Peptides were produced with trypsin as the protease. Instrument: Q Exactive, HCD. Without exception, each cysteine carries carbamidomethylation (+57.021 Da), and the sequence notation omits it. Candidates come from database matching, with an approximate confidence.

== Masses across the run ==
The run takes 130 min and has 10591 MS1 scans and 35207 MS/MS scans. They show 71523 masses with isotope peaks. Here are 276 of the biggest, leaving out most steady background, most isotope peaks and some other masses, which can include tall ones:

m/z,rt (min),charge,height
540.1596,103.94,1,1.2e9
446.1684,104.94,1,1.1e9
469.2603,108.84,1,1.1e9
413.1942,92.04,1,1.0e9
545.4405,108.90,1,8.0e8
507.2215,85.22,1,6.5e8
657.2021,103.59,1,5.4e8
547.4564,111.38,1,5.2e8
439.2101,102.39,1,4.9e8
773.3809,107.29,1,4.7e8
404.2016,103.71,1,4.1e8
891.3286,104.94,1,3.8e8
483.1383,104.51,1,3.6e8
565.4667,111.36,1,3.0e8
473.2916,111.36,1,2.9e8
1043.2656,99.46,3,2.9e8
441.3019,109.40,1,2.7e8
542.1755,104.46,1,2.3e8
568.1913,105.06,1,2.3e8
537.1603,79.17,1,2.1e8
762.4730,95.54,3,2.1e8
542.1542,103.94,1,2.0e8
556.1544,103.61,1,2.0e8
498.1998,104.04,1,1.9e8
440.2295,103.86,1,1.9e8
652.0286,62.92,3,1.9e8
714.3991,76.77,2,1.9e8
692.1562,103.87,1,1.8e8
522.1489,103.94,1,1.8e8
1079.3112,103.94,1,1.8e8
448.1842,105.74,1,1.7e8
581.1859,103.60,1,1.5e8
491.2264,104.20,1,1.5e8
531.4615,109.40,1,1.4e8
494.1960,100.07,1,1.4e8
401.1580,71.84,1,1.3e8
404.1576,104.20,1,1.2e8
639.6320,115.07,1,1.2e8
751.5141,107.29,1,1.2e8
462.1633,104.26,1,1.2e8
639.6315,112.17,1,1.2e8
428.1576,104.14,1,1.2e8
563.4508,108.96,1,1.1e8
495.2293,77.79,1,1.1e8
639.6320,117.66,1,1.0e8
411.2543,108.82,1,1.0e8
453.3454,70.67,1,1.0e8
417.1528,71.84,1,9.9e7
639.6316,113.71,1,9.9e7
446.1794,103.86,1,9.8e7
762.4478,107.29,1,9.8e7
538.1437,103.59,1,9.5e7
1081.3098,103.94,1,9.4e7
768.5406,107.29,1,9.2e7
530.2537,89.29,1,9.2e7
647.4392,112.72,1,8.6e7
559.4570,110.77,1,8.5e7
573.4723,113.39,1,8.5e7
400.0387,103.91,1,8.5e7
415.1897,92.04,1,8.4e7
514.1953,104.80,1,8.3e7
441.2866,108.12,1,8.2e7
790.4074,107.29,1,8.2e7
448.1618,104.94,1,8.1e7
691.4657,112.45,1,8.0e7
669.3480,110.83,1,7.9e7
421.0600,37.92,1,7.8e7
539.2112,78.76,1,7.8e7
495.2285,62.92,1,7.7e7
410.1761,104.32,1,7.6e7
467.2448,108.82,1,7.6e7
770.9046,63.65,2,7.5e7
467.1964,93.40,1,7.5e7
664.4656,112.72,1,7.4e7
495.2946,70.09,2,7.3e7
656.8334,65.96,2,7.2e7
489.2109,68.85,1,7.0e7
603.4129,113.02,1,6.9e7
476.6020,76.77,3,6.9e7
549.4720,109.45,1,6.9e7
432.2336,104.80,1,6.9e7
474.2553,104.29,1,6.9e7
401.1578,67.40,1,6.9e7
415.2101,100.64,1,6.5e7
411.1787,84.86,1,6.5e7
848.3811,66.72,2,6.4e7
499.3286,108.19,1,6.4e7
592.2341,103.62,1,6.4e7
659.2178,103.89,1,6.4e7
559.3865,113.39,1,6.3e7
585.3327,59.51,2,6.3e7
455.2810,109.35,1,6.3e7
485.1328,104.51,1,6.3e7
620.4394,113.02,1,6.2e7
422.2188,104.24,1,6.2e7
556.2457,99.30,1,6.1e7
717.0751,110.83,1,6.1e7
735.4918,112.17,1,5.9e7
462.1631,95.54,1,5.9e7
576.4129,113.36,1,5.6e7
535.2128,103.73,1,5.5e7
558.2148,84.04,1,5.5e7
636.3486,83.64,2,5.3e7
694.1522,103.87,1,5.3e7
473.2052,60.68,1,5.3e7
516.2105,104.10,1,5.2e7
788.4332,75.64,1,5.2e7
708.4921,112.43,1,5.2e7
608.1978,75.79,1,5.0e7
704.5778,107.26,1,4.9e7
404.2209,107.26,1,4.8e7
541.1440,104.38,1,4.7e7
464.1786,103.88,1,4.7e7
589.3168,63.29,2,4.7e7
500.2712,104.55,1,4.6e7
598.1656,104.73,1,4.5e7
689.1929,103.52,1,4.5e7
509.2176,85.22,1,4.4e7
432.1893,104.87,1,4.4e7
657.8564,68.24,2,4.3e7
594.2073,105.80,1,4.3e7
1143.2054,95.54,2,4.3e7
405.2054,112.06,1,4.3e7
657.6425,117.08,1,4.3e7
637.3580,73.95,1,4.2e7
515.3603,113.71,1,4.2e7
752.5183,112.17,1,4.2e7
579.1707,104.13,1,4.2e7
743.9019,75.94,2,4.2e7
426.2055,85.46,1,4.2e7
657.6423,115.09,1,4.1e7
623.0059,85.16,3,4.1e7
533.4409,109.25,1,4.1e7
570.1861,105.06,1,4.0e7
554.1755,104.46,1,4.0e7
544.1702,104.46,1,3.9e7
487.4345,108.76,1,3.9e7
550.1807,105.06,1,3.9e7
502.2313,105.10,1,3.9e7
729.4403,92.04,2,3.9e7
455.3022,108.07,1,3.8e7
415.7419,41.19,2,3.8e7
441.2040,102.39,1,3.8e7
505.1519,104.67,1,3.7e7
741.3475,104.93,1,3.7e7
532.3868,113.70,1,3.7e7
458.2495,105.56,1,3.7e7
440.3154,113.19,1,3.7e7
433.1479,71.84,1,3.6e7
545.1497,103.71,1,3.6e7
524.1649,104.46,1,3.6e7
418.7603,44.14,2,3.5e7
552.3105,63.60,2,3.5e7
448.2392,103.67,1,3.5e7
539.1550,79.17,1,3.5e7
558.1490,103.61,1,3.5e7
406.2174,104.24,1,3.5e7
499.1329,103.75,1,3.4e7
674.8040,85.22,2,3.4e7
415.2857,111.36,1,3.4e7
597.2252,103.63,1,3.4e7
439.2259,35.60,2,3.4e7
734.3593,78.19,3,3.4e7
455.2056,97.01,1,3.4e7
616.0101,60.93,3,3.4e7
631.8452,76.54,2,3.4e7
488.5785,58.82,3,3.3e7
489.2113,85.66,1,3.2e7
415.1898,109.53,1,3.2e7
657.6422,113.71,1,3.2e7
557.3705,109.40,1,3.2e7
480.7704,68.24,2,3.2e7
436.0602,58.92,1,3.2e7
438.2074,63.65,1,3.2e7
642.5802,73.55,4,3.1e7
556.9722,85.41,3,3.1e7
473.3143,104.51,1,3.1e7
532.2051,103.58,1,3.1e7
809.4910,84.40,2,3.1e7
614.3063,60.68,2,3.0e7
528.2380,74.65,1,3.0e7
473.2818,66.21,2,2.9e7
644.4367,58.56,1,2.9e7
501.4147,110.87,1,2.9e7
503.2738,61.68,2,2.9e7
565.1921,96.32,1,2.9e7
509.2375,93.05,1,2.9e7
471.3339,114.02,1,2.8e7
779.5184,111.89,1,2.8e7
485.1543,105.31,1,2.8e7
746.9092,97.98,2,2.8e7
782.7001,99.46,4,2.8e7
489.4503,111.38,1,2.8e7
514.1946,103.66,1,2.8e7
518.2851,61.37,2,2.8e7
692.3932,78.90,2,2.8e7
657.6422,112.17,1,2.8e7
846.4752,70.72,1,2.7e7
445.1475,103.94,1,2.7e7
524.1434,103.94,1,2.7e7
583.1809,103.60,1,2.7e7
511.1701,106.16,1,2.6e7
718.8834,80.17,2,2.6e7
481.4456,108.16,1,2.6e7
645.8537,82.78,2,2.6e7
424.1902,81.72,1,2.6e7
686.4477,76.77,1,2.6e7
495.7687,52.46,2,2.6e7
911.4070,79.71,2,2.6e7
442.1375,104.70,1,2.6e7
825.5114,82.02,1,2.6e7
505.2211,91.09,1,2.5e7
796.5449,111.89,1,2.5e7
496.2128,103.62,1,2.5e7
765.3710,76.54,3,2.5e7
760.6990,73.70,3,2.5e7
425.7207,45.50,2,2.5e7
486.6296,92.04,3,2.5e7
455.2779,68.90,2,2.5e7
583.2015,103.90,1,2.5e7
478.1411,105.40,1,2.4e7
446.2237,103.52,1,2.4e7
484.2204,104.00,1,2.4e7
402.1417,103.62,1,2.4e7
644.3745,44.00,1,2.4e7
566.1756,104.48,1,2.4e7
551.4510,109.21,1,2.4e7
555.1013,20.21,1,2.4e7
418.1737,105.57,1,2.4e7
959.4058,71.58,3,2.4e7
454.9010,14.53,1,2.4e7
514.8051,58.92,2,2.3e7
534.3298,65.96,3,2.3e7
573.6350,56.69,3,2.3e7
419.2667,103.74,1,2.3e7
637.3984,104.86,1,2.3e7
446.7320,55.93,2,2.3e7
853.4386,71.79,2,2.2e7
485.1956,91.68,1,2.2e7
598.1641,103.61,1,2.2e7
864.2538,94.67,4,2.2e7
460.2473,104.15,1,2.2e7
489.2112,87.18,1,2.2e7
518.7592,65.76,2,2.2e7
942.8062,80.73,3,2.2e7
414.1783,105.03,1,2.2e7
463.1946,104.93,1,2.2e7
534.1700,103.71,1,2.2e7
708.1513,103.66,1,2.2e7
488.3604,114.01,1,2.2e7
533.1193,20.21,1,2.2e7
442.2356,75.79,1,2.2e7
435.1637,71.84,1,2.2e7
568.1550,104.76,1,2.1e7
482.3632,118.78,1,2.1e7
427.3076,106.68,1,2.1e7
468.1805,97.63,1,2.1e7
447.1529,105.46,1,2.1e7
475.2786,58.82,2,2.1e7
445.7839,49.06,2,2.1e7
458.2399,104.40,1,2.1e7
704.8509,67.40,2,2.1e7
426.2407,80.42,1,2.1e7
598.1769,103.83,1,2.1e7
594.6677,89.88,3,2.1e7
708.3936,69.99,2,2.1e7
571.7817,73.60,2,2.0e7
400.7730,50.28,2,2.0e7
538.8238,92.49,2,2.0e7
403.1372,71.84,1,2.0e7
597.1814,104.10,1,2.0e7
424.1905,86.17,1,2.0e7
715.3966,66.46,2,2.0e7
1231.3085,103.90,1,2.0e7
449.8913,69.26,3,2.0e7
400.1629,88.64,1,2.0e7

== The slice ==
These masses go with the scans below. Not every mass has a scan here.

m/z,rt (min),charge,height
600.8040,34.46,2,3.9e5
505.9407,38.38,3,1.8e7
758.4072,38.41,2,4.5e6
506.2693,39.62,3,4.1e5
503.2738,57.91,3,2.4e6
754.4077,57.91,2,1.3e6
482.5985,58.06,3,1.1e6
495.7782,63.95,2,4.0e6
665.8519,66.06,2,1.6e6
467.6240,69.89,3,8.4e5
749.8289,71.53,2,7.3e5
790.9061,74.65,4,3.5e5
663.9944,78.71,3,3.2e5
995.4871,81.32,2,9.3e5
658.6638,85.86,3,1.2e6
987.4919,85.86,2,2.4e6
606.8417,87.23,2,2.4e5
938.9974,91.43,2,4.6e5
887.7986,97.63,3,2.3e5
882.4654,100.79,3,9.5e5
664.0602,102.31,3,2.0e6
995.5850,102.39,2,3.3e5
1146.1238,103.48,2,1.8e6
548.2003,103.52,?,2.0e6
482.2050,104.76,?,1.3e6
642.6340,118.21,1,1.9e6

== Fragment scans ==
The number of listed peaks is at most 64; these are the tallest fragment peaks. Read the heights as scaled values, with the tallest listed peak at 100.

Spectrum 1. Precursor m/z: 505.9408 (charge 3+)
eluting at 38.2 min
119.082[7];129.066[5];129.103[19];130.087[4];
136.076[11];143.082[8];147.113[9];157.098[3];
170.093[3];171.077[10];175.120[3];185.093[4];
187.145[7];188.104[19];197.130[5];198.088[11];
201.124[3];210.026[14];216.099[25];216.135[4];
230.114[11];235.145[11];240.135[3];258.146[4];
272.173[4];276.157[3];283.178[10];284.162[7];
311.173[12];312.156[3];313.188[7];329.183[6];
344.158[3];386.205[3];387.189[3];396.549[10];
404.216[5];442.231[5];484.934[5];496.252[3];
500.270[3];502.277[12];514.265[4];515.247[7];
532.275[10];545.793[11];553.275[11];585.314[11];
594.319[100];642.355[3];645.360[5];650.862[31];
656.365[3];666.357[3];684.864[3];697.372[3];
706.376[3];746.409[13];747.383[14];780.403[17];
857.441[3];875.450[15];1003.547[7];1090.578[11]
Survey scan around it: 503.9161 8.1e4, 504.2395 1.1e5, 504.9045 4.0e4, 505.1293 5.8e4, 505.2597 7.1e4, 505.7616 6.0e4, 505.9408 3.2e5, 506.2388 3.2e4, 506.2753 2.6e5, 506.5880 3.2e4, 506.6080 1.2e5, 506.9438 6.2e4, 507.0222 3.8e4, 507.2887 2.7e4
Peak identities: y1 +K 147.113; y2 +E 276.157; y3 +Q 404.216; y4 +Q 532.275; y5 +I 645.360; y6 +T 746.409; y7 +E 875.450; y8 +K 1003.547; y8 2+ 502.277; y9 +S 1090.578; y9 2+ 545.793; y10 2+ +P 594.319; y10 3+ 396.549; y11 2+ +L 650.862; b2 +NT 216.099; b3 +L 329.183; y1-H2O 129.103; y1-NH3 130.087; y2-H2O 258.146; y3-H2O 386.205; y3-NH3 387.189; y4-H2O 514.265; y4-NH3 515.247; y7-H2O 857.441; y10-H2O 2+ 585.314; y11-NH3 2+ 642.355; b2-H2O 198.088; b3-H2O 311.173; b3-NH3 312.156; a2 188.104; precursor-NH3 3+ 500.270; internal PS-CO 157.098; internal PS 185.093; internal SK 216.135; internal PSK 313.188; internal PSKE 442.231; internal PSKETI 656.365
Call: NTLPSKETIQQEK
Estimated probability: 99%
Other possibilities: n/a

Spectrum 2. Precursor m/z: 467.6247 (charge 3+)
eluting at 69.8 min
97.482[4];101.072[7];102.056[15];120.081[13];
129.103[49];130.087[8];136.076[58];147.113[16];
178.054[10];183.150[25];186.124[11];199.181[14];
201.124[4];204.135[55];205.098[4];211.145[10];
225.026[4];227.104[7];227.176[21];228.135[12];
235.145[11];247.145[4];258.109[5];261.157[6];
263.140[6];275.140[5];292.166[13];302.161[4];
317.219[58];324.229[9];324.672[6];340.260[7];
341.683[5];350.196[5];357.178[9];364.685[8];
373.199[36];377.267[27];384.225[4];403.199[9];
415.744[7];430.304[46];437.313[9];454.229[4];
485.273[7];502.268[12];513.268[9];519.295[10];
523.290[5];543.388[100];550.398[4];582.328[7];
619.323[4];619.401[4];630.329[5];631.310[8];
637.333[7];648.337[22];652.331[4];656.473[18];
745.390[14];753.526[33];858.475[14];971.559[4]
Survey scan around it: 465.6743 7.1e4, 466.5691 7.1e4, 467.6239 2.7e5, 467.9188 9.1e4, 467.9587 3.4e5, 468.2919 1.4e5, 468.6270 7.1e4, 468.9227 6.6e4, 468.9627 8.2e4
Peak identities: y1 +K 147.113; y2 +G 204.135; y3 +L 317.219; y4 +L 430.304; y5 +L 543.388; y6 +I 656.473; y7 +P 753.526; y7 2+ 377.267; y11 2+ 619.401; b2 +YK 292.166; b4 +VQ 519.295; b5 +E 648.337; b5 2+ 324.672; b6 +P 745.390; b6 2+ 373.199; b7 +I 858.475; b8 +L 971.559; y1-H2O 129.103; y1-NH3 130.087; y2-H2O 186.124; b2-NH3 275.140; b4-NH3 502.268; b5-H2O 630.329; b5-NH3 631.310; b6-NH3 2+ 364.685; internal PI-CO 183.150; internal IL-CO 199.181; internal PI 211.145; internal EP 227.104; internal IL 227.176; internal VQ 228.135; internal QE 258.109; internal PIL 324.229; internal ILL 340.260; internal VQE 357.178; internal PILL 437.313; internal VQEP 454.229; internal KVQE 485.273; internal PILLL 550.398; imm. Q 101.072; imm. E 102.056; imm. Y 136.076
Call: YKVQEPILLLGK
Estimated probability: 99%
Other possibilities: n/a

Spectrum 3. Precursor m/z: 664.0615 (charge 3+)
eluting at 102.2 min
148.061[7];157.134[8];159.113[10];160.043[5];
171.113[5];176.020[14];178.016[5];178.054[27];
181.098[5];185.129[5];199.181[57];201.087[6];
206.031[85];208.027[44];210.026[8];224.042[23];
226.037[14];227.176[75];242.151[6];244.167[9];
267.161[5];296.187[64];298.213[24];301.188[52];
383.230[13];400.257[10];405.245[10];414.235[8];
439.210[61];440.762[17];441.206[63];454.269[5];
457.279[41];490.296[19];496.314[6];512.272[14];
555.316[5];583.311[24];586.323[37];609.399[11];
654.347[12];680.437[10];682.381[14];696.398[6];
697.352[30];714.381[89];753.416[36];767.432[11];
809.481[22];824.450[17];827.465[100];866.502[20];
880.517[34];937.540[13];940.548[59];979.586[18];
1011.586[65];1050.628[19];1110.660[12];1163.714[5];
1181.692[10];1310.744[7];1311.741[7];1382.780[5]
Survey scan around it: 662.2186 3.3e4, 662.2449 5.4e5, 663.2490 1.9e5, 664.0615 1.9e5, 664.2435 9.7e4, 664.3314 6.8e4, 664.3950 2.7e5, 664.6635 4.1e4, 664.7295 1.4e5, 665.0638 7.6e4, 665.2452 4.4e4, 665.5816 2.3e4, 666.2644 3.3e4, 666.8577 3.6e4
Peak identities: y2 +PK 244.167; y3 +G 301.188; y4 +V 400.257; y5 +G 457.279; y6 +E 586.323; y7 +Q 714.381; y8 +L 827.465; y8 2+ 414.235; y9 +L 940.548; y10 +A 1011.586; y11 +V 1110.660; y12 +A 1181.692; y13 +E 1310.744; b2 +IL 227.176; b3 +A 298.213; b5 +PT 496.314; b6 +L 609.399; b7 +A 680.437; b8 +E 809.481; b9 +A 880.517; b10 +V 979.586; b11 +A 1050.628; b12 +L 1163.714; y4-NH3 383.230; y7-NH3 697.352; y14-H2O 2+ 682.381; a2 199.181; internal LA-CO 157.134; internal AV 171.113; internal LA 185.129; internal AE 201.087; internal LQ 242.151; internal PTLAE 512.272; internal PTLAEA 583.311; y13 isotope 1311.741
Call: ILAPTLAEAVALLQEGVGPK
Estimated probability: 99%
Other possibilities: n/a

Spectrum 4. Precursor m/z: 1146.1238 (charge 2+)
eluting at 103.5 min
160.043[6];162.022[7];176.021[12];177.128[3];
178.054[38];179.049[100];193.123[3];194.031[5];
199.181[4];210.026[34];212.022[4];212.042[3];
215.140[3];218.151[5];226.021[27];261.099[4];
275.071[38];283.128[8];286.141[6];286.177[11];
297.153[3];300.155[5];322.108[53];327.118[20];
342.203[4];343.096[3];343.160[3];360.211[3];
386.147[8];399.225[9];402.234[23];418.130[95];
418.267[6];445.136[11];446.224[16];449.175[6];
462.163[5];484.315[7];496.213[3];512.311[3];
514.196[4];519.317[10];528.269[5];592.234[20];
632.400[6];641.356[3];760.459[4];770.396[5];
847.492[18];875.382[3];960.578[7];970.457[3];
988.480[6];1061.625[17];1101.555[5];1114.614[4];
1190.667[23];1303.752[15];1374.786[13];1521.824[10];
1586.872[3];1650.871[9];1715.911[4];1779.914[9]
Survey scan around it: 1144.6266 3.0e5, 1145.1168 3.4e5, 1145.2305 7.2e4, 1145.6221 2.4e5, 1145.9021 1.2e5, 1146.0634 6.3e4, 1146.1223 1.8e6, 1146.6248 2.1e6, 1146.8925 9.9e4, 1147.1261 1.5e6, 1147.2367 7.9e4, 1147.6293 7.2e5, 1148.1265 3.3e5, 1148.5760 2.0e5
Peak identities: y2 +AK 218.151; y4 +SI 418.267; y5 +T 519.317; y6 +L 632.400; y7 +Q 760.459; y8 +S 847.492; y9 +L 960.578; y10 +T 1061.625; y11 +E 1190.667; y12 +L 1303.752; y13 +A 1374.786; y14 +M[+15.9949] 1521.824; y15 +E 1650.871; y16 +E 1779.914; b3 +LLD 342.203; b4 +G 399.225; b5 +L 512.311; b6 +E 641.356; b7 +E 770.396; b10 +M[+15.9949]AL 1101.555; y15-CH4SO 1586.872; y16-CH4SO 1715.911; b9-H2O 970.457; a2 199.181; a5 484.315; internal LDG 286.141; internal GLE 300.155
Call: LLDGLEEM[+15.9949]ALETLSQLTSIAK
Estimated probability: 90%
Other possibilities: n/a

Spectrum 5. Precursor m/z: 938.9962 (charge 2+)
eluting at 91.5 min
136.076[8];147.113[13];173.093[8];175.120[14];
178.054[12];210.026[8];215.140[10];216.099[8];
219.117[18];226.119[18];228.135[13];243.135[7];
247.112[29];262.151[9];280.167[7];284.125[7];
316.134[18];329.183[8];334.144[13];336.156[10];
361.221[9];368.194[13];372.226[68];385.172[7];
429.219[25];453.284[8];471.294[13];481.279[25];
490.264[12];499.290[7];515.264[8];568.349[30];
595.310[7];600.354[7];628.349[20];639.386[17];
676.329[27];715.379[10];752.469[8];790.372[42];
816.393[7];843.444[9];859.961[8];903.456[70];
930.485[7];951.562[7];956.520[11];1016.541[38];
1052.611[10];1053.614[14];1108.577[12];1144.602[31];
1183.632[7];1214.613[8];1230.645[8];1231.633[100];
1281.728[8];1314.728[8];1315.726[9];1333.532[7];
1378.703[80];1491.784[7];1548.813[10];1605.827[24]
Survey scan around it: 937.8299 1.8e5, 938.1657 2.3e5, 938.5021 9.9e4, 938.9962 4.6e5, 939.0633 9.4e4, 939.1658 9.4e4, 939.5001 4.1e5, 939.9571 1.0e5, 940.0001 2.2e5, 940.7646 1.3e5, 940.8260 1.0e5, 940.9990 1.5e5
Peak identities: y1 +R 175.120; y2 +S 262.151; y3 +V 361.221; y4 +E 490.264; y6 +GE 676.329; y7 +N 790.372; y8 +L 903.456; y9 +I 1016.541; y10 +Q 1144.602; y11 +S 1231.633; y12 +F 1378.703; y13 +L 1491.784; y14 +G 1548.813; y15 +G 1605.827; y16 2+ +I 859.961; b4 329.183; b6 +GL 499.290; y11-NH3 1214.613; b5-H2O 368.194; b6-H2O 481.279; b7-H2O 628.349; b8-H2O 715.379; b9-H2O 843.444; b10-H2O 956.520; a6 471.294; precursor-NH3 2+ 930.485; internal TI 215.140; internal SQ 216.099; internal LN 228.135
Call: GTIGGLFSQILNGEEVSR
Estimated probability: 99%
Other possibilities: n/a

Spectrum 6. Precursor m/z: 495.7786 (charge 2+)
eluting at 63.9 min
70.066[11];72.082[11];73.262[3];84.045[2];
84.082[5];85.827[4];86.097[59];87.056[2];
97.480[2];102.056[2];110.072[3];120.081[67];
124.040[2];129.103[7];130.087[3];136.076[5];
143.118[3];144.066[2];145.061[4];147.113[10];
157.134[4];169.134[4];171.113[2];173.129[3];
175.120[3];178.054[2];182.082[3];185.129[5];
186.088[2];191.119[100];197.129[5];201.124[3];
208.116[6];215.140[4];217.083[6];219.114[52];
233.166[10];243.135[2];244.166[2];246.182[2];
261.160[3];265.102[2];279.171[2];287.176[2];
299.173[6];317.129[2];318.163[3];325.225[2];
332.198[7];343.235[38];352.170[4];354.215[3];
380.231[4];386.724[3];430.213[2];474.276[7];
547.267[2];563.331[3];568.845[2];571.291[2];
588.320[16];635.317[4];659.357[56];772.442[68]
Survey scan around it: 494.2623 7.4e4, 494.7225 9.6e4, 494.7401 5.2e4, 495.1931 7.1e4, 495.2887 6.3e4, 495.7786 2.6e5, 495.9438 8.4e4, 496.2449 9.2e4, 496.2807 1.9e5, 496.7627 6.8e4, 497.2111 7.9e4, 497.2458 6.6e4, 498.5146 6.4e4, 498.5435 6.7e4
Peak identities: y1 +K 147.113; y2 +V 246.182; y3 +P 343.235; y4 +M 474.276; y5 +N 588.320; y6 +A 659.357; y7 +L 772.442; y7 2+ 386.724; b2 +AF 219.114; b3 +L 332.198; y1-H2O 129.103; y1-NH3 130.087; y3-H2O 325.225; y5-NH3 571.291; a2 191.119; internal LA-CO 157.134; internal PV-CO 169.134; internal LA 185.129; internal AN 186.088; internal PV 197.129; internal FL-CO 233.166; internal FL 261.160; internal LAN 299.173; internal ANM 317.129; internal LANM 430.213; imm. P 70.066; imm. V 72.082; imm. K-NH3 84.082; imm. L/I 86.097; imm. N 87.056; imm. F 120.081
Call: AFLANMPVK
Estimated probability: 99%
Other possibilities: n/a

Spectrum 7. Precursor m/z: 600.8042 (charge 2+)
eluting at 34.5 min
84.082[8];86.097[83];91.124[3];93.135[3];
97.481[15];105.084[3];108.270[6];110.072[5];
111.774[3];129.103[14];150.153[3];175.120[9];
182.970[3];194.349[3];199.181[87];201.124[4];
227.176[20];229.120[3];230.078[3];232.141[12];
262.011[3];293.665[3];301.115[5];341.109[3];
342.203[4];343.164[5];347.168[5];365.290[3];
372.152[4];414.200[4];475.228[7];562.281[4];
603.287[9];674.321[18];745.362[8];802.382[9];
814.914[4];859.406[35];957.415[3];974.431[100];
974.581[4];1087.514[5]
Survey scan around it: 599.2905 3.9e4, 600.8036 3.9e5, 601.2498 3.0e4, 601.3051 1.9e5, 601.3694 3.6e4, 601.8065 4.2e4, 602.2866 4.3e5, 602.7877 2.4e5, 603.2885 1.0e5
Peak identities: y1 +R 175.120; y2 +G 232.141; y3 +D 347.168; y4 +Q 475.228; y5 +Q 603.287; y6 +A 674.321; y7 +A 745.362; y8 +G 802.382; y9 +G 859.406; y10 +D 974.431; y11 +I 1087.514; b2 +II 227.176; b3 +D 342.203; a2 199.181; internal ID-CO 201.124; internal ID 229.120; internal DGG 230.078; internal QDG 301.115; internal IDGG 343.164; internal QQD 372.152; imm. L/I 86.097
Call: IIDGGAAQQDGR
Estimated probability: 99%
Other possibilities: n/a

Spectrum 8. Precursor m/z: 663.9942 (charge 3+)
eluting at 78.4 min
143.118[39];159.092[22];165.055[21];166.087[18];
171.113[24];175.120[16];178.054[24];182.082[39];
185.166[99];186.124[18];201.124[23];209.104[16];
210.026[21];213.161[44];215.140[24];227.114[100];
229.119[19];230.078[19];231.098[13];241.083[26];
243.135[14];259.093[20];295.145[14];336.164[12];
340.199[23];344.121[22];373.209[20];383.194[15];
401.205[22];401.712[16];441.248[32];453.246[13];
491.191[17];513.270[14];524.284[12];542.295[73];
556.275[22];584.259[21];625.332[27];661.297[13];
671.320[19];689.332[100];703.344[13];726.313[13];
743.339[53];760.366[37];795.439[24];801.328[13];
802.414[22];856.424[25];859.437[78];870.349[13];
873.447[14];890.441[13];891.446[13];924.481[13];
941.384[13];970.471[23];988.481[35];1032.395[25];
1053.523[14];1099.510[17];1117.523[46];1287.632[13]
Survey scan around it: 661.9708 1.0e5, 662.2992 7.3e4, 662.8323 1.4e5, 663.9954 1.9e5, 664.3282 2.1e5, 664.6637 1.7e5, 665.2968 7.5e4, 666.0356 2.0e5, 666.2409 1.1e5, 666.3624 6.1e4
Peak identities: y2 +HA 227.114; y3 +I 340.199; y4 +T 441.248; y5 +T 542.295; y6 +M[+15.9949] 689.332; y7 +L 802.414; y7 2+ 401.712; y8 +G 859.437; y9 +E 988.481; y10 +E 1117.523; y12 +GI 1287.632; b2 +VI 213.161; b5 +NDN 556.275; b6 +F 703.344; b7 +G 760.366; b8 +I 873.447; y2-H2O 209.104; y5-H2O 524.284; y6-CH4SO 625.332; y6-H2O 671.320; y6-H2O 2+ 336.164; y8-CH4SO 795.439; y9-CH4SO 924.481; y9-H2O 970.471; y10-CH4SO 1053.523; y10-H2O 1099.510; b7-NH3 743.339; b8-NH3 856.424; a2 185.166; internal GI-CO 143.118; internal GI 171.113; internal TI 215.140; internal ND 230.078; internal EE-CO 231.098; internal EE-H2O 241.083; internal IE 243.135; internal EE 259.093; internal NDN 344.121; internal TTIH 453.246; internal NDNF 491.191
Call: VINDNFGIEEGLM[+15.9949]TTIHA
Estimated probability: 99%
Other possibilities: n/a

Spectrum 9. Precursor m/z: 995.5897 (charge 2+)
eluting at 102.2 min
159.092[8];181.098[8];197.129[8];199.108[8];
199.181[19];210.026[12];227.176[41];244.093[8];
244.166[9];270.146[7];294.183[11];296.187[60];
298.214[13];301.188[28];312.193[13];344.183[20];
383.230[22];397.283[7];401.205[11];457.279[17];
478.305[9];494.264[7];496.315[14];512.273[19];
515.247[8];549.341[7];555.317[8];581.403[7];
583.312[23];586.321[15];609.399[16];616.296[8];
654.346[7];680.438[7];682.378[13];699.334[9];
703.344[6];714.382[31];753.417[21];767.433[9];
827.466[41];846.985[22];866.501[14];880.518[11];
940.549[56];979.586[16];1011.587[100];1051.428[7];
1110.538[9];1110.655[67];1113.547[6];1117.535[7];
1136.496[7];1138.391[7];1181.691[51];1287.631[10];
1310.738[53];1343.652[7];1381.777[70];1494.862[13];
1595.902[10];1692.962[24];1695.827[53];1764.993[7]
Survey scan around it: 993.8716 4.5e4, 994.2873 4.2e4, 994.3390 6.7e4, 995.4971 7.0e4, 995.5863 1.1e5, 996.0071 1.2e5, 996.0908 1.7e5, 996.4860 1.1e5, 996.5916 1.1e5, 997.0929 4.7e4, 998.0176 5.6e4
The same neutral mass as scan 3, at another charge and at about the same time. Recurring here: that scan's y6, y7, y8, y9, y10, y11, y12 and y13.
Peak identities: y2 +PK 244.166; y3 +G 301.188; y5 +GV 457.279; y6 +E 586.321; y7 +Q 714.382; y8 +L 827.466; y9 +L 940.549; y10 +A 1011.587; y11 +V 1110.655; y12 +A 1181.691; y13 +E 1310.738; y14 +A 1381.777; y15 +L 1494.862; y16 +T 1595.902; y17 +P 1692.962; y17 2+ 846.985; b2 +IL 227.176; b3 +A 298.214; b5 +PT 496.315; b6 +L 609.399; b7 +A 680.438; b9 +EA 880.518; b10 +V 979.586; y4-NH3 383.230; b5-H2O 478.305; a2 199.181; a6 581.403; internal PT-H2O 181.098; internal PT 199.108; internal APT 270.146; internal PTL-H2O 294.183; internal PTL 312.193; internal VALL 397.283; internal PTLAE 512.273; internal PTLAEA 583.312
Call: ILAPTLAEAVALLQEGVGPK
Estimated probability: 99%
Other possibilities: n/a

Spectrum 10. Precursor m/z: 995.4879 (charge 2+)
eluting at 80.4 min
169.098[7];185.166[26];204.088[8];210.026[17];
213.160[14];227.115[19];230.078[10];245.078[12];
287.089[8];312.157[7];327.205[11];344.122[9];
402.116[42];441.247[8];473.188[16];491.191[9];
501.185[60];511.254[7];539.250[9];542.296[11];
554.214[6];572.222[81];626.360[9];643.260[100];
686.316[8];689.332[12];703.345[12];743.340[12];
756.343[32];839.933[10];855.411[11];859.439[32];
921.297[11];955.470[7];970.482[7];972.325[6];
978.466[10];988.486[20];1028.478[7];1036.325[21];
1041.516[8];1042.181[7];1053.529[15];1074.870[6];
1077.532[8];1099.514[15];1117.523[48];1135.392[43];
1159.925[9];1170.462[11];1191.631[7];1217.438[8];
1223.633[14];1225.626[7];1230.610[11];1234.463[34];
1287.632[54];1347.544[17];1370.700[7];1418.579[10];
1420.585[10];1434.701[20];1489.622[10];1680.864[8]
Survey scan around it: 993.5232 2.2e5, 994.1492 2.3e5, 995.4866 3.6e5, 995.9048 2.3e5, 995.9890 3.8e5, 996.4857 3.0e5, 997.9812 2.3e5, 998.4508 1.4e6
The same neutral mass as scan 8, at another charge, but 2 min later. Recurring here: that scan's y2, y4, y5, y6, y8, y9, y10 and y12.
Peak identities: y2 +HA 227.115; y4 +TI 441.247; y5 +T 542.296; y6 +M[+15.9949] 689.332; y8 +GL 859.439; y9 +E 988.486; y10 +E 1117.523; y11 +I 1230.610; y12 +G 1287.632; y13 +F 1434.701; b2 +VI 213.160; b3 +N 327.205; b6 +DNF 703.345; y10-CH4SO 1053.529; y10-H2O 1099.514; y12-CH4SO 1223.633; y13-CH4SO 1370.700; b5-NH3 539.250; b6-NH3 686.316; b7-NH3 743.340; a2 185.166; internal NDN 344.122; internal NDNF 491.191
Call: VINDNFGIEEGLM[+15.9949]TTIHA
Estimated probability: 99%
Other possibilities: n/a

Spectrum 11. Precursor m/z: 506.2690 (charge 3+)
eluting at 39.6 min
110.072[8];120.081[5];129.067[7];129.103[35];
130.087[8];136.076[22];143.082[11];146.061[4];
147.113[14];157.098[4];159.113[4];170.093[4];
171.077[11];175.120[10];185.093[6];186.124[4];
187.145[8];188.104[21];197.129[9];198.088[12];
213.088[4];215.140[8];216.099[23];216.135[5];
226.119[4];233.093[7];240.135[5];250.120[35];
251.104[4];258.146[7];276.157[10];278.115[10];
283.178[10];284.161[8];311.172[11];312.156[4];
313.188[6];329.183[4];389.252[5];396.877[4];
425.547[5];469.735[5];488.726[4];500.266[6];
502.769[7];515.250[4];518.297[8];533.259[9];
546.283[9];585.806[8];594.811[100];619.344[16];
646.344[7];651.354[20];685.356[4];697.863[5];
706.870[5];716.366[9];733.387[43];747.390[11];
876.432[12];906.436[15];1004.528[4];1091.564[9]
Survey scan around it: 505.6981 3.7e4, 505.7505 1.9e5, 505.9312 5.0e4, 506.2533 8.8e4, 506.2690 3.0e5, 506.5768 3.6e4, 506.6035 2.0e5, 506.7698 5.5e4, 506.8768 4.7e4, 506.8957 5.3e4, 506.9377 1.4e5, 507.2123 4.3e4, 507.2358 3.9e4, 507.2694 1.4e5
Relative to scan 1, the neutral mass is about 0.98 Da heavier. Recurring here: scan 1's b2, b3, y1 and y2. Shifted by that mass: that scan's y4 to 533.259, y5 to 646.344, y6 to 747.390, y7 to 876.432, y8 to 1004.528.
Peak identities: y1 +K 147.113; y2 +E 276.157; y4 +Q[+0.9840]Q 533.259; y5 +I 646.344; y6 +T 747.390; y7 +E 876.432; y8 +K 1004.528; y8 2+ 502.769; y9 +S 1091.564; y9 2+ 546.283; y10 2+ +P 594.811; y10 3+ 396.877; y11 2+ +L 651.354; b2 +NT 216.099; b3 +L 329.183; y1-H2O 129.103; y1-NH3 130.087; y2-H2O 258.146; y4-H2O 515.250; y10-H2O 2+ 585.806; b2-H2O 198.088; b3-H2O 311.172; b3-NH3 312.156; a2 188.104; precursor-H2O 3+ 500.266; internal PS-CO 157.098; internal PS 185.093; internal TL-CO 187.145; internal TL-H2O 197.129; internal TL 215.140; internal SK 216.135; internal PSK 313.188
Call: NTLPSKETIQ[+0.9840]QEK
Estimated probability: 55%
Other possibilities: NTLPSKETIQQ[+0.9840]EK, 45%

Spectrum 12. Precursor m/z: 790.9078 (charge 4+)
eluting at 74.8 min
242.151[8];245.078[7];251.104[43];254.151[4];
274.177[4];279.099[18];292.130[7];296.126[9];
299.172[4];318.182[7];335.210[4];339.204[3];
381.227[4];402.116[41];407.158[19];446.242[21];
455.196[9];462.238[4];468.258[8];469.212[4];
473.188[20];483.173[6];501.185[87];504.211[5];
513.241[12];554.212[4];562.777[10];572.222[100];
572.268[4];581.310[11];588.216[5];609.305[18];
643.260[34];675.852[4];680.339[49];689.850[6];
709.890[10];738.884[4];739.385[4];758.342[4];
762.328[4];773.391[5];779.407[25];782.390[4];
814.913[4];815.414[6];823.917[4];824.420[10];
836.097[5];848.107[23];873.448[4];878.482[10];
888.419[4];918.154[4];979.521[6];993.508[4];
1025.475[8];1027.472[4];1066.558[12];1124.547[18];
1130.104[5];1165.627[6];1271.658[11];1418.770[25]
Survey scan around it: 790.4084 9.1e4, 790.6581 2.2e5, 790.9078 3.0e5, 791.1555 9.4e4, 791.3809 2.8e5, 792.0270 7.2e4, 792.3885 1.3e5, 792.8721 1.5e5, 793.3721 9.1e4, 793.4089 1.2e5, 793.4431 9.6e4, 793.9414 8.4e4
Peak identities: y3 +PHK 381.227; y4 +S 468.258; y6 +PD 680.339; y7 +V 779.407; y8 +V 878.482; y9 +T 979.521; y10 +S 1066.558; y11 +V 1165.627; y14 +PGV 1418.770; y14 2+ 709.890; y25 2+ 1271.658; y25 3+ 848.107; y27 3+ +PI 918.154; b2 +DY 279.099; b3 +Q 407.158; b4 +P 504.211; a2 251.104; internal VPG 254.151; internal QPI 339.204
Call: DYQPIPGMSETATIHVPGVVSTVVPDSPHK as its M+2 isotope
Estimated probability: 90%
Other possibilities: n/a

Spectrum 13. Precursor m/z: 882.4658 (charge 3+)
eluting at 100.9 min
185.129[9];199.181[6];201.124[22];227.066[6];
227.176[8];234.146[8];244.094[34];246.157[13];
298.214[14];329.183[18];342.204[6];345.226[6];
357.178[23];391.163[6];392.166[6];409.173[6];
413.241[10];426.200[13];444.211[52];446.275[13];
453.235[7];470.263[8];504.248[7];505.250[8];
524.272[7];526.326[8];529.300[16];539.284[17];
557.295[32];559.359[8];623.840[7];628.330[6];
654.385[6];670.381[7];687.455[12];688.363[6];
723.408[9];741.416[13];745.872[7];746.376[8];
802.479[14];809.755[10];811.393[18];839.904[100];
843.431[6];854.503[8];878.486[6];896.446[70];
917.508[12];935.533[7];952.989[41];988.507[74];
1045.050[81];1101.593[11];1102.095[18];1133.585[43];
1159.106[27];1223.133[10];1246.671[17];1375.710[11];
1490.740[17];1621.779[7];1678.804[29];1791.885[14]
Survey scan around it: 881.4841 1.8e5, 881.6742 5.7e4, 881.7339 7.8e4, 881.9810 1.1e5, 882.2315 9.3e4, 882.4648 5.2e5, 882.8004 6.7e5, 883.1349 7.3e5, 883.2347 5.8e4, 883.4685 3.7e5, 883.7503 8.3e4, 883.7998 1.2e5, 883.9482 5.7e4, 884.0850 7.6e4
Peak identities: y2 +AR 246.157; y3 +V 345.226; y4 +T 446.275; y5 +L 559.359; y6 +K 687.455; y7 +D 802.479; y8 +D 917.508; y10 +SE 1133.585; y11 +L 1246.671; y11 2+ 623.840; y12 +E 1375.710; y12 2+ 688.363; y13 +D 1490.740; y13 2+ 745.872; y14 +M 1621.779; y14 2+ 811.393; y15 +G 1678.804; y15 2+ 839.904; y16 +L 1791.885; y16 2+ 896.446; y17 2+ +I 952.989; y18 2+ +A 988.507; y19 2+ +I 1045.050; y20 2+ +I 1101.593; y21 2+ +D 1159.106; y22 2+ +Q 1223.133; b2 +SL 201.124; b3 +Q 329.183; b4 +D 444.211; b5 +I 557.295; b6 +I 670.381; b7 +A 741.416; b8 +I 854.503; b4-H2O 426.200; b5-H2O 539.284; b7-H2O 723.408; a5 529.300; internal IA 185.129; internal II-CO 199.181; internal II 227.176; internal QD 244.094; internal IIA 298.214; internal DII 342.204; internal LQD 357.178; internal DIIA 413.241; internal LQDI 470.263; y13 2+ isotope 746.376; y20 2+ isotope 1102.095
Call: SLQDIIAILGMDELSEDDKLTVAR
Estimated probability: 99%
Other possibilities: n/a

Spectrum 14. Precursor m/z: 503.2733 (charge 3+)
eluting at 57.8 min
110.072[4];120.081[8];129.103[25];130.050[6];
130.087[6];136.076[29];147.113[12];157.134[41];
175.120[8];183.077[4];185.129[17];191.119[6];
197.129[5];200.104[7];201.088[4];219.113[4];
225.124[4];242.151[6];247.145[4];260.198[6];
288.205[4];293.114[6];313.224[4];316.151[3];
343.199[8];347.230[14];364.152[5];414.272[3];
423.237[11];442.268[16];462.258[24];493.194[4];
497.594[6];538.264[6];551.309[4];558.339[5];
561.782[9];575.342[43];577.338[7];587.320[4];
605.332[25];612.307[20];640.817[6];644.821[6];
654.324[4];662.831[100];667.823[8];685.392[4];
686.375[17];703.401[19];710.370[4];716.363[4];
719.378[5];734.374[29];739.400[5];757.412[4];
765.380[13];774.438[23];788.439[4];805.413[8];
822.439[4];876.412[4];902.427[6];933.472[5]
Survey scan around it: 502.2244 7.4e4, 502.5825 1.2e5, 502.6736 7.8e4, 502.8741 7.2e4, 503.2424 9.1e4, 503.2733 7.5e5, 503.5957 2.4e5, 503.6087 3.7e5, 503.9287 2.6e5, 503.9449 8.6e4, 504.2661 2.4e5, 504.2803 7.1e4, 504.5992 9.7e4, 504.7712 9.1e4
Peak identities: y1 +K 147.113; y2 +L 260.198; y3 +S 347.230; y4 +D 462.258; y5 +I 575.342; y6 +Q 703.401; y7 +A 774.438; b3 +KIA 313.224; b4 +E 442.268; b5 +Y 605.332; b6 +E 734.374; b7 +A 805.413; b8 +Q 933.472; y1-H2O 129.103; y1-NH3 130.087; y6-H2O 685.392; y6-NH3 686.375; y6-H2O 2+ 343.199; y7-NH3 757.412; b5-H2O 587.320; b6-H2O 716.363; a4 414.272; a5 577.338; precursor-NH3 3+ 497.594; internal IA-CO 157.134; internal AE-H2O 183.077; internal IA 185.129; internal AQ 200.104; internal AE 201.088; internal QI 242.151; internal EY 293.114; internal IDS 316.151; internal AEY 364.152; internal AEYE 493.194; imm. Y 136.076
Call: KIAEYEAQIDSLK
Estimated probability: 99%
Other possibilities: n/a

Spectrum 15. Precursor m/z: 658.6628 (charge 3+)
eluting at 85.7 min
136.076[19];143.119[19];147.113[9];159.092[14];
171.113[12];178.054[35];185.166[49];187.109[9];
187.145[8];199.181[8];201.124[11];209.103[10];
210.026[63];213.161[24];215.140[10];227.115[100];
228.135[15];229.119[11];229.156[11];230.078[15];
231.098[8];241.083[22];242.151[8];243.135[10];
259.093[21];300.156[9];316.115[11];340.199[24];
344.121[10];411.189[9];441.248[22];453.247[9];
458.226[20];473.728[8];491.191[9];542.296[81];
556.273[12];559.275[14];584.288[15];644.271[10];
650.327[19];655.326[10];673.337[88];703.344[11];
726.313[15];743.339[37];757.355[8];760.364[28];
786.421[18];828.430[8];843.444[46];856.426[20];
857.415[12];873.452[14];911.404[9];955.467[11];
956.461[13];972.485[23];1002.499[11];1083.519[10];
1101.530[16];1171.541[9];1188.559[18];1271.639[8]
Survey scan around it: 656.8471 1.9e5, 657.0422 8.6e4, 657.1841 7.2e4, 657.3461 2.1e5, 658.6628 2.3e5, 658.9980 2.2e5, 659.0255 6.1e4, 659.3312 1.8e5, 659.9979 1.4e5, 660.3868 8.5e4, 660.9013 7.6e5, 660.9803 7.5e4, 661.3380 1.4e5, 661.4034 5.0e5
Against scan 8, this peptide measures about 15.99 Da lighter. The peaks in common include that scan's b5, b6, b7, b8, y2, y3, y4 and y5. Moved by the same mass: scan 8's y6 to 673.337, y7 to 786.421, y8 to 843.444, y9 to 972.485, y10 to 1101.530.
Peak identities: y2 +HA 227.115; y3 +I 340.199; y4 +T 441.248; y5 +T 542.296; y6 +M 673.337; y7 +L 786.421; y8 +G 843.444; y9 +E 972.485; y10 +E 1101.530; y12 +GI 1271.639; b2 +VI 213.161; b5 +NDN 556.273; b6 +F 703.344; b7 +G 760.364; b8 +I 873.452; b9 +E 1002.499; b11 +EG 1188.559; y2-H2O 209.103; y6-H2O 655.326; y10-H2O 1083.519; b7-NH3 743.339; b8-NH3 856.426; b11-NH3 1171.541; a2 185.166; internal GI-CO 143.119; internal GI 171.113; internal TI-CO 187.145; internal TI 215.140; internal IN 228.135; internal ND 230.078; internal EE-CO 231.098; internal EE-H2O 241.083; internal IE 243.135; internal EE 259.093; internal GIE 300.156; internal EEG 316.115; internal NDN 344.121; internal TTIH 453.247; internal NDNF 491.191
Call: VINDNFGIEEGLMTTIHA
Estimated probability: 99%
Other possibilities: n/a

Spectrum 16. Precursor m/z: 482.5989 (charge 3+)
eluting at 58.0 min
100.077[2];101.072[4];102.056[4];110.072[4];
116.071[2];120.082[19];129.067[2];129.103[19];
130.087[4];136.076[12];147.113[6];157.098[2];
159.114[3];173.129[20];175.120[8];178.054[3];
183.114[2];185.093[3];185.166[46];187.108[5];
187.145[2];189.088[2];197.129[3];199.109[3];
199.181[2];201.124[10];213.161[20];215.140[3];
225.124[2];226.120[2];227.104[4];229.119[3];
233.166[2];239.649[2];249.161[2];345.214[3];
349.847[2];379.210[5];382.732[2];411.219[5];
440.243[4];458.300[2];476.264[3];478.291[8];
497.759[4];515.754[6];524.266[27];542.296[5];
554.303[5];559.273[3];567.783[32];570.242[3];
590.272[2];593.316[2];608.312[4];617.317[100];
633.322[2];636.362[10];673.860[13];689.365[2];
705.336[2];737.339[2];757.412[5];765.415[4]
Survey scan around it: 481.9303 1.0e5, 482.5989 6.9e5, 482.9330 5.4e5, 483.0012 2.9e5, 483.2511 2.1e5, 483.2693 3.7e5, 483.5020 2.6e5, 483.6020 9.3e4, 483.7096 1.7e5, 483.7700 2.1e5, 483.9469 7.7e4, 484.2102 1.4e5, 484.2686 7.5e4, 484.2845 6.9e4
Peak identities: y1 +R 175.120; y3 +RF 478.291; y3 2+ 239.649; y4 +D 593.316; y6 2+ +VE 411.219; y8 2+ +PE 524.266; y9 2+ +S 567.783; y10 2+ +V 617.317; y11 2+ +I 673.860; b2 +VI 213.161; y5-NH3 705.336; y8-NH3 2+ 515.754; y9-NH3 2+ 559.273; y10-H2O 2+ 608.312; a2 185.166; internal SP-CO 157.098; internal VS-CO 159.114; internal SP 185.093; internal VS 187.108; internal PE-CO 199.109; internal EV-CO 201.124; internal PE 227.104; internal EV 229.119; internal PEVED 570.242; imm. E 102.056; imm. F 120.082
Call: VIVSPEVEDRFR
Estimated probability: 99%
Other possibilities: n/a

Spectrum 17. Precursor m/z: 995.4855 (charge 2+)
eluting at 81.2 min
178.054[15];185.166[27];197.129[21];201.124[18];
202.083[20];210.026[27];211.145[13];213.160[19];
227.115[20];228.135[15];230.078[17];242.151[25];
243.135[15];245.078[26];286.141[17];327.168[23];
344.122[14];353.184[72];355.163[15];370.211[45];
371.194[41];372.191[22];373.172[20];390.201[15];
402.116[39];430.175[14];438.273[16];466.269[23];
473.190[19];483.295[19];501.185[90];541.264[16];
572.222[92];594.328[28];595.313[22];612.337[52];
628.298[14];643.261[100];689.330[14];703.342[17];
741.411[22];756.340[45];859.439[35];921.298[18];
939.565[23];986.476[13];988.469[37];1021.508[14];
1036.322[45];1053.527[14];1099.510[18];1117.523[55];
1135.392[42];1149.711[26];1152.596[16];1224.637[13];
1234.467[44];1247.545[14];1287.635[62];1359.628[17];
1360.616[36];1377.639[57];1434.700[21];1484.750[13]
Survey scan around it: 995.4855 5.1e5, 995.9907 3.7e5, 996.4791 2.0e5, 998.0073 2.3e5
Same neutral mass as scan 8, at another charge, but 3 min later. The peaks in common include that scan's b2, b6, y2, y6, y8, y9, y10 and y12.
Peak identities: y2 +HA 227.115; y6 689.330; y8 +GL 859.439; y9 +E 988.469; y10 +E 1117.523; y12 +GI 1287.635; y13 +F 1434.700; b2 +VI 213.160; b6 703.342; y10-CH4SO 1053.527; y10-H2O 1099.510; y14-CH4SO 1484.750; a2 185.166; precursor-H2O 2+ 986.476
Call: VINDNFGIEEGLM[+15.9949]TTIHA
Estimated probability: 90%
Other possibilities: n/a

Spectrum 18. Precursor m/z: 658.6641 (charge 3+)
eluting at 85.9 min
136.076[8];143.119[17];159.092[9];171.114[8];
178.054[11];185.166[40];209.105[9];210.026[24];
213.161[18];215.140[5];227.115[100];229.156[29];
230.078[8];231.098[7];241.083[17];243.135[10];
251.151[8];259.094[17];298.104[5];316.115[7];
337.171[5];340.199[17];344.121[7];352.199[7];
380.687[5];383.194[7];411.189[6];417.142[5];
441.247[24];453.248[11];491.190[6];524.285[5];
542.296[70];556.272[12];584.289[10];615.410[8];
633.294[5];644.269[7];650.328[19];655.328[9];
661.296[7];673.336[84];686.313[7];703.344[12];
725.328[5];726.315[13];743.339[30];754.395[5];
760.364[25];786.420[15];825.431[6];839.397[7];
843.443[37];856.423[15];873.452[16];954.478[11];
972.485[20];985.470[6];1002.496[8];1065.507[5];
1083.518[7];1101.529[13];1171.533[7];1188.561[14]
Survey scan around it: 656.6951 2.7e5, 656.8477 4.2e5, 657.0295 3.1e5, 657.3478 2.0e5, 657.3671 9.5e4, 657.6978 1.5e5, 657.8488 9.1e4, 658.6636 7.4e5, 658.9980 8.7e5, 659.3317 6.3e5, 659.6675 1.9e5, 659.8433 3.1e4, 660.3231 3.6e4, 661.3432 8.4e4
Same precursor as scan 15 and at about the same time. Shared peaks include that scan's y3, y4, y5, y6, y7, y8, y9 and y10.
Peak identities: y2 +HA 227.115; y3 +I 340.199; y4 +T 441.247; y5 +T 542.296; y6 +M 673.336; y6 2+ 337.171; y7 +L 786.420; y8 +G 843.443; y9 +E 972.485; y10 +E 1101.529; b2 +VI 213.161; b5 +NDN 556.272; b6 +F 703.344; b7 +G 760.364; b8 +I 873.452; b9 +E 1002.496; b11 +EG 1188.561; y2-H2O 209.105; y5-H2O 524.285; y6-H2O 655.328; y8-H2O 825.431; y9-H2O 954.478; y10-H2O 1083.518; b6-NH3 686.313; b7-NH3 743.339; b8-NH3 856.423; b9-NH3 985.470; b11-NH3 1171.533; a2 185.166; internal GI-CO 143.119; internal GI 171.114; internal TI 215.140; internal ND 230.078; internal EE-CO 231.098; internal EE-H2O 241.083; internal IE 243.135; internal IH 251.151; internal EE 259.094; internal EEG-H2O 298.104; internal EEG 316.115; internal NDN 344.121; internal TIH 352.199; internal TTIH 453.248; internal NDNF 491.190
Call: VINDNFGIEEGLMTTIHA
Estimated probability: 99%
Other possibilities: n/a

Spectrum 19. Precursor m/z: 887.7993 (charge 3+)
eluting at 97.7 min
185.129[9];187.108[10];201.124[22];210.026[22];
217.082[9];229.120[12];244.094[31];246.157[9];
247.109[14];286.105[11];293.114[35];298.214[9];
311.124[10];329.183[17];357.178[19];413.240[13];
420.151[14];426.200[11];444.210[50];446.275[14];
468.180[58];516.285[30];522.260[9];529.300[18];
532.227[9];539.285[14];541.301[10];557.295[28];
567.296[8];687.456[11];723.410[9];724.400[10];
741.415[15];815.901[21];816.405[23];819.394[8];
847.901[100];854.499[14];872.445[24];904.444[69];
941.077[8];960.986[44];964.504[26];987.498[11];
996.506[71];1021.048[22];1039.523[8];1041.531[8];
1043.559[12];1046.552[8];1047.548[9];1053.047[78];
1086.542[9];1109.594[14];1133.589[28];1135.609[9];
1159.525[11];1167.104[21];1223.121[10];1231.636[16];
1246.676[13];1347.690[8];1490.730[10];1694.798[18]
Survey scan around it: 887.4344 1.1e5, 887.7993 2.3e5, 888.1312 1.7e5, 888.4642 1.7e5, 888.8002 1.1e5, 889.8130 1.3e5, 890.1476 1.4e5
Compared with scan 13, the neutral mass is about 16.00 Da heavier. Shared peaks include that scan's b7, b8, y2, y4, y6, y10, y11 and y13. Moved by the same mass, divided by the ion's charge: scan 13's y14 2+ to 819.394, y15 to 1694.798, y15 2+ to 847.901, y16 2+ to 904.444, y17 2+ to 960.986.
Peak identities: y2 +AR 246.157; y4 +TV 446.275; y6 +KL 687.456; y9 +EDD 1046.552; y10 +S 1133.589; y10 2+ 567.296; y11 +L 1246.676; y13 +DE 1490.730; y14 2+ +M[+15.9949] 819.394; y15 +G 1694.798; y15 2+ 847.901; y16 2+ +L 904.444; y17 2+ +I 960.986; y18 2+ +A 996.506; y19 2+ +I 1053.047; y20 2+ +I 1109.594; y21 2+ +D 1167.104; b2 +SL 201.124; b3 +Q 329.183; b4 +D 444.210; b5 +I 557.295; b7 +IA 741.415; b8 +I 854.499; y15-CH4SO 2+ 815.901; y16-CH4SO 2+ 872.445; y18-CH4SO 2+ 964.504; y18-H2O 2+ 987.498; y19-CH4SO 2+ 1021.048; b4-H2O 426.200; b5-H2O 539.285; b7-H2O 723.410; a5 529.300; internal IA 185.129; internal SE 217.082; internal DI 229.120; internal QD 244.094; internal IIA 298.214; internal LQD 357.178; internal DIIA 413.240; y15-CH4SO 2+ isotope 816.405; y9 isotope 1047.548
Call: SLQDIIAILGM[+15.9949]DELSEDDKLTVAR
Estimated probability: 99%
Other possibilities: n/a

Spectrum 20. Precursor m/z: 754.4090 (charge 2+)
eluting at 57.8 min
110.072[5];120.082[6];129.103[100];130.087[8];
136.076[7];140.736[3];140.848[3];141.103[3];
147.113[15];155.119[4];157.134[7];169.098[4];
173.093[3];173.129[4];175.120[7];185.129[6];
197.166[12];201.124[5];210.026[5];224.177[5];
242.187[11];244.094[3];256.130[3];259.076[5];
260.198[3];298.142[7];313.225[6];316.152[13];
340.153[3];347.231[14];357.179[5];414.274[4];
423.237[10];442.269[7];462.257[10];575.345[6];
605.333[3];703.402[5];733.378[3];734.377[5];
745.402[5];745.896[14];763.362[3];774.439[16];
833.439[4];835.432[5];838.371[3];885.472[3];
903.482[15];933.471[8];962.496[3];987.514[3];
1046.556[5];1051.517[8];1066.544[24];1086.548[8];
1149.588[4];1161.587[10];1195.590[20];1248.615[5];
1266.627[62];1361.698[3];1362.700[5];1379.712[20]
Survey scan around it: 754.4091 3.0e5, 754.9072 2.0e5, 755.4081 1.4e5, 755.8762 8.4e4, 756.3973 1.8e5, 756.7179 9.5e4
Same neutral mass as scan 14, in a different charge state and at about the same time. Shared peaks include scan 14's b8, y1, y2, y3, y4, y5, y6 and y7.
Peak identities: y1 +K 147.113; y2 +L 260.198; y3 +S 347.231; y4 +D 462.257; y5 +I 575.345; y6 +Q 703.402; y7 +A 774.439; y8 +E 903.482; y9 +Y 1066.544; y10 +E 1195.590; y11 +A 1266.627; y12 +I 1379.712; b2 +KI 242.187; b3 +A 313.225; b4 +E 442.269; b5 +Y 605.333; b6 +E 734.377; b8 +AQ 933.471; b9 +I 1046.556; b10 +D 1161.587; b11 +S 1248.615; b12 +L 1361.698; y1-H2O 129.103; y1-NH3 130.087; y8-H2O 885.472; b2-H2O 224.177; a4 414.274; precursor-H2O 2+ 745.402; precursor-NH3 2+ 745.896; internal IA-CO 157.134; internal SL-CO 173.129; internal IA 185.129; internal SL 201.124; internal IDS-H2O 298.142; internal IDS 316.152; internal QID 357.179; imm. Y 136.076; b12 isotope 1362.700
Call: KIAEYEAQIDSLK
Estimated probability: 99%
Other possibilities: n/a

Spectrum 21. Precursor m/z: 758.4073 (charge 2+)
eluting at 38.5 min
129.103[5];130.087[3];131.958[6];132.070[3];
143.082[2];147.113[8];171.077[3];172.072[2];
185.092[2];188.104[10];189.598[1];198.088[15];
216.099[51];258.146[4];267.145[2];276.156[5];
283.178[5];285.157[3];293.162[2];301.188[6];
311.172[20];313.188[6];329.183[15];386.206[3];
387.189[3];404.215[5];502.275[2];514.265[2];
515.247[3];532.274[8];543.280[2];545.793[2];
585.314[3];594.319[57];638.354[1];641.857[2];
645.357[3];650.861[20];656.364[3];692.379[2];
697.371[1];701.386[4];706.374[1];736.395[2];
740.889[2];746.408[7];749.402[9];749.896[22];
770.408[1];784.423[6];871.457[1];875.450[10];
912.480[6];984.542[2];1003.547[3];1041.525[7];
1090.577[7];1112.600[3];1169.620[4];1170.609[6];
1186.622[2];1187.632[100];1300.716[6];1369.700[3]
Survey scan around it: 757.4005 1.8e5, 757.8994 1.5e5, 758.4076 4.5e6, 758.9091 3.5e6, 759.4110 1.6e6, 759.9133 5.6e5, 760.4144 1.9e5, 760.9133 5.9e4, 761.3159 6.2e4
Same neutral mass as scan 1, in a different charge state and at about the same time. The peaks in common include scan 1's y6, y7, y8, y8 2+, y9, y9 2+, y10 2+ and y11 2+.
Peak identities: y1 +K 147.113; y2 +E 276.156; y3 +Q 404.215; y4 +Q 532.274; y5 +I 645.357; y6 +T 746.408; y7 +E 875.450; y8 +K 1003.547; y8 2+ 502.275; y9 +S 1090.577; y9 2+ 545.793; y10 +P 1187.632; y10 2+ 594.319; y11 +L 1300.716; y11 2+ 650.861; y12 2+ +T 701.386; b2 +NT 216.099; b3 +L 329.183; b7 770.408; b8 +T 871.457; b9 +I 984.542; b10 +Q 1112.600; b12 +QE 1369.700; y1-H2O 129.103; y1-NH3 130.087; y2-H2O 258.146; y3-H2O 386.206; y3-NH3 387.189; y4-H2O 514.265; y4-NH3 515.247; y10-H2O 1169.620; y10-NH3 1170.609; y10-H2O 2+ 585.314; y11-H2O 2+ 641.857; y12-H2O 2+ 692.379; b2-H2O 198.088; b3-H2O 311.172; a2 188.104; a3 301.188; precursor-H2O 2+ 749.402; precursor-NH3 2+ 749.896; internal PS 185.092; internal PSK 313.188; internal PSKET 543.280; internal PSKETI 656.364
Call: NTLPSKETIQQEK
Estimated probability: 99%
Other possibilities: n/a

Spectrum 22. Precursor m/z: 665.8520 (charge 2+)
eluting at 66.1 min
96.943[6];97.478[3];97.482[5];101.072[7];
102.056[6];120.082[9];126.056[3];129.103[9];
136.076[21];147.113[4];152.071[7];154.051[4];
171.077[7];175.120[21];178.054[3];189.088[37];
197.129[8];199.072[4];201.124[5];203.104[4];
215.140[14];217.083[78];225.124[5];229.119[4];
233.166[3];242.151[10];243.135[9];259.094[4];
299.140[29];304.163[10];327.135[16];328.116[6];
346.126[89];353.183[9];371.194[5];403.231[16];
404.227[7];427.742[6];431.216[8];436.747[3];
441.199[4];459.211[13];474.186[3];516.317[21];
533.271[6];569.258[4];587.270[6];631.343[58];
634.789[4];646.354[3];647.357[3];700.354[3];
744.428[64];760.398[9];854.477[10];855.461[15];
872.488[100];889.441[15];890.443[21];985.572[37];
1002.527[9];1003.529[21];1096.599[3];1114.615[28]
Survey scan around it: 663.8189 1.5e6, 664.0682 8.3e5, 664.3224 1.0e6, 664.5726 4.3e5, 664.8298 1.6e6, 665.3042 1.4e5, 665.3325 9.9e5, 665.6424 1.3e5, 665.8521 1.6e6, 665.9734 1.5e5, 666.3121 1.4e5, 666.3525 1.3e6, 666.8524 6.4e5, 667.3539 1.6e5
Peak identities: y1 +R 175.120; y2 +E 304.163; y3 +V 403.231; y4 +I 516.317; y5 +D 631.343; y6 +I 744.428; y7 +Q 872.488; y7 2+ 436.747; y8 +I 985.572; y9 +E 1114.615; b2 +SE 217.083; b3 +E 346.126; b4 +I 459.211; b5 +Q 587.270; b6 +I 700.354; y7-H2O 854.477; y7-NH3 855.461; y7-H2O 2+ 427.742; y9-H2O 1096.599; b2-H2O 199.072; b3-H2O 328.116; b4-H2O 441.199; b5-H2O 569.258; a2 189.088; a4 431.216; internal ID-CO 201.124; internal EI-CO 215.140; internal EI-H2O 225.124; internal ID 229.119; internal IQ 242.151; internal EI 243.135; internal EE 259.094; internal EIQ-H2O 353.183; internal EIQ 371.194; imm. Q 101.072; imm. E 102.056
Call: SEEIQIDIVER
Estimated probability: 99%
Other possibilities: n/a

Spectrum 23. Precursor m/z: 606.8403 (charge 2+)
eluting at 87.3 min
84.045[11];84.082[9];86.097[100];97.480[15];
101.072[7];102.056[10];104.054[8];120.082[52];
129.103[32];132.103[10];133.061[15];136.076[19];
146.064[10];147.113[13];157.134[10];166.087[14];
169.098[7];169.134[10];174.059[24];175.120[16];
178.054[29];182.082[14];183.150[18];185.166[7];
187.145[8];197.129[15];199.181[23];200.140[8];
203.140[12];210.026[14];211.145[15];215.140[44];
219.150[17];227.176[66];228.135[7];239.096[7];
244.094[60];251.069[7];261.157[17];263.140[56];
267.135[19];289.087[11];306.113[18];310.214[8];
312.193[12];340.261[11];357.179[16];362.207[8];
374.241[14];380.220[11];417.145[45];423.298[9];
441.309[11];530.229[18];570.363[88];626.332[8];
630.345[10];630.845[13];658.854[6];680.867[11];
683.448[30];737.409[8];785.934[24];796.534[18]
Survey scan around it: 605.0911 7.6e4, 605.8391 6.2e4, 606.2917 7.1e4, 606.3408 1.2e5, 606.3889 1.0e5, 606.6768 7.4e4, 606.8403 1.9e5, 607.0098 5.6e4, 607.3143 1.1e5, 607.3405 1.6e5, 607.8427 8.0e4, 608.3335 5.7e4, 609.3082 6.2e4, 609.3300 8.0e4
Peak identities: y1 +K 147.113; y2 +N 261.157; y3 +I 374.241; y5 +PV 570.363; y6 +I 683.448; y7 +L 796.534; b1 +[+42.0106]-M 174.059; b2 +D 289.087; b3 +Q 417.145; b4 +L 530.229; y1-H2O 129.103; a1 146.064; internal IPV 310.214; internal DQL 357.179; internal LIPV 423.298; imm. Q-NH3 84.045; imm. K-NH3 84.082; imm. L/I 86.097; imm. Q 101.072; imm. M 104.054
Call: [+42.0106]-MDQLIPVINK
Estimated probability: 99%
Other possibilities: n/a

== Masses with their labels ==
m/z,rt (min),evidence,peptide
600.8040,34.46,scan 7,IIDGGAAQQDGR
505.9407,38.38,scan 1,NTLPSKETIQQEK
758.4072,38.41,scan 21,NTLPSKETIQQEK
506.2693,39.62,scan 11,NTLPSKETIQ[+0.9840]QEK (site uncertain)
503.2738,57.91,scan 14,KIAEYEAQIDSLK
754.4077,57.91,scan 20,KIAEYEAQIDSLK
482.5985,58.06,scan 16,VIVSPEVEDRFR
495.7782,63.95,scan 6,AFLANMPVK
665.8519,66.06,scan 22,SEEIQIDIVER
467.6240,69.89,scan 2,YKVQEPILLLGK
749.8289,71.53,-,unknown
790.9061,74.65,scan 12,DYQPIPGMSETATIHVPGVVSTVVPDSPHK as its M+2 isotope
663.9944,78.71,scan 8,VINDNFGIEEGLM[+15.9949]TTIHA
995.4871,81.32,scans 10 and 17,VINDNFGIEEGLM[+15.9949]TTIHA
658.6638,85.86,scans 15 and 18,VINDNFGIEEGLMTTIHA
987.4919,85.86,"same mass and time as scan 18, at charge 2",VINDNFGIEEGLMTTIHA
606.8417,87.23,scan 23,[+42.0106]-MDQLIPVINK
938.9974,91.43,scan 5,GTIGGLFSQILNGEEVSR
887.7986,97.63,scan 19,SLQDIIAILGM[+15.9949]DELSEDDKLTVAR
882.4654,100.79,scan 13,SLQDIIAILGMDELSEDDKLTVAR
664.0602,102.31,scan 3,ILAPTLAEAVALLQEGVGPK
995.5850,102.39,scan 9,ILAPTLAEAVALLQEGVGPK
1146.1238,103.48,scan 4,LLDGLEEM[+15.9949]ALETLSQLTSIAK
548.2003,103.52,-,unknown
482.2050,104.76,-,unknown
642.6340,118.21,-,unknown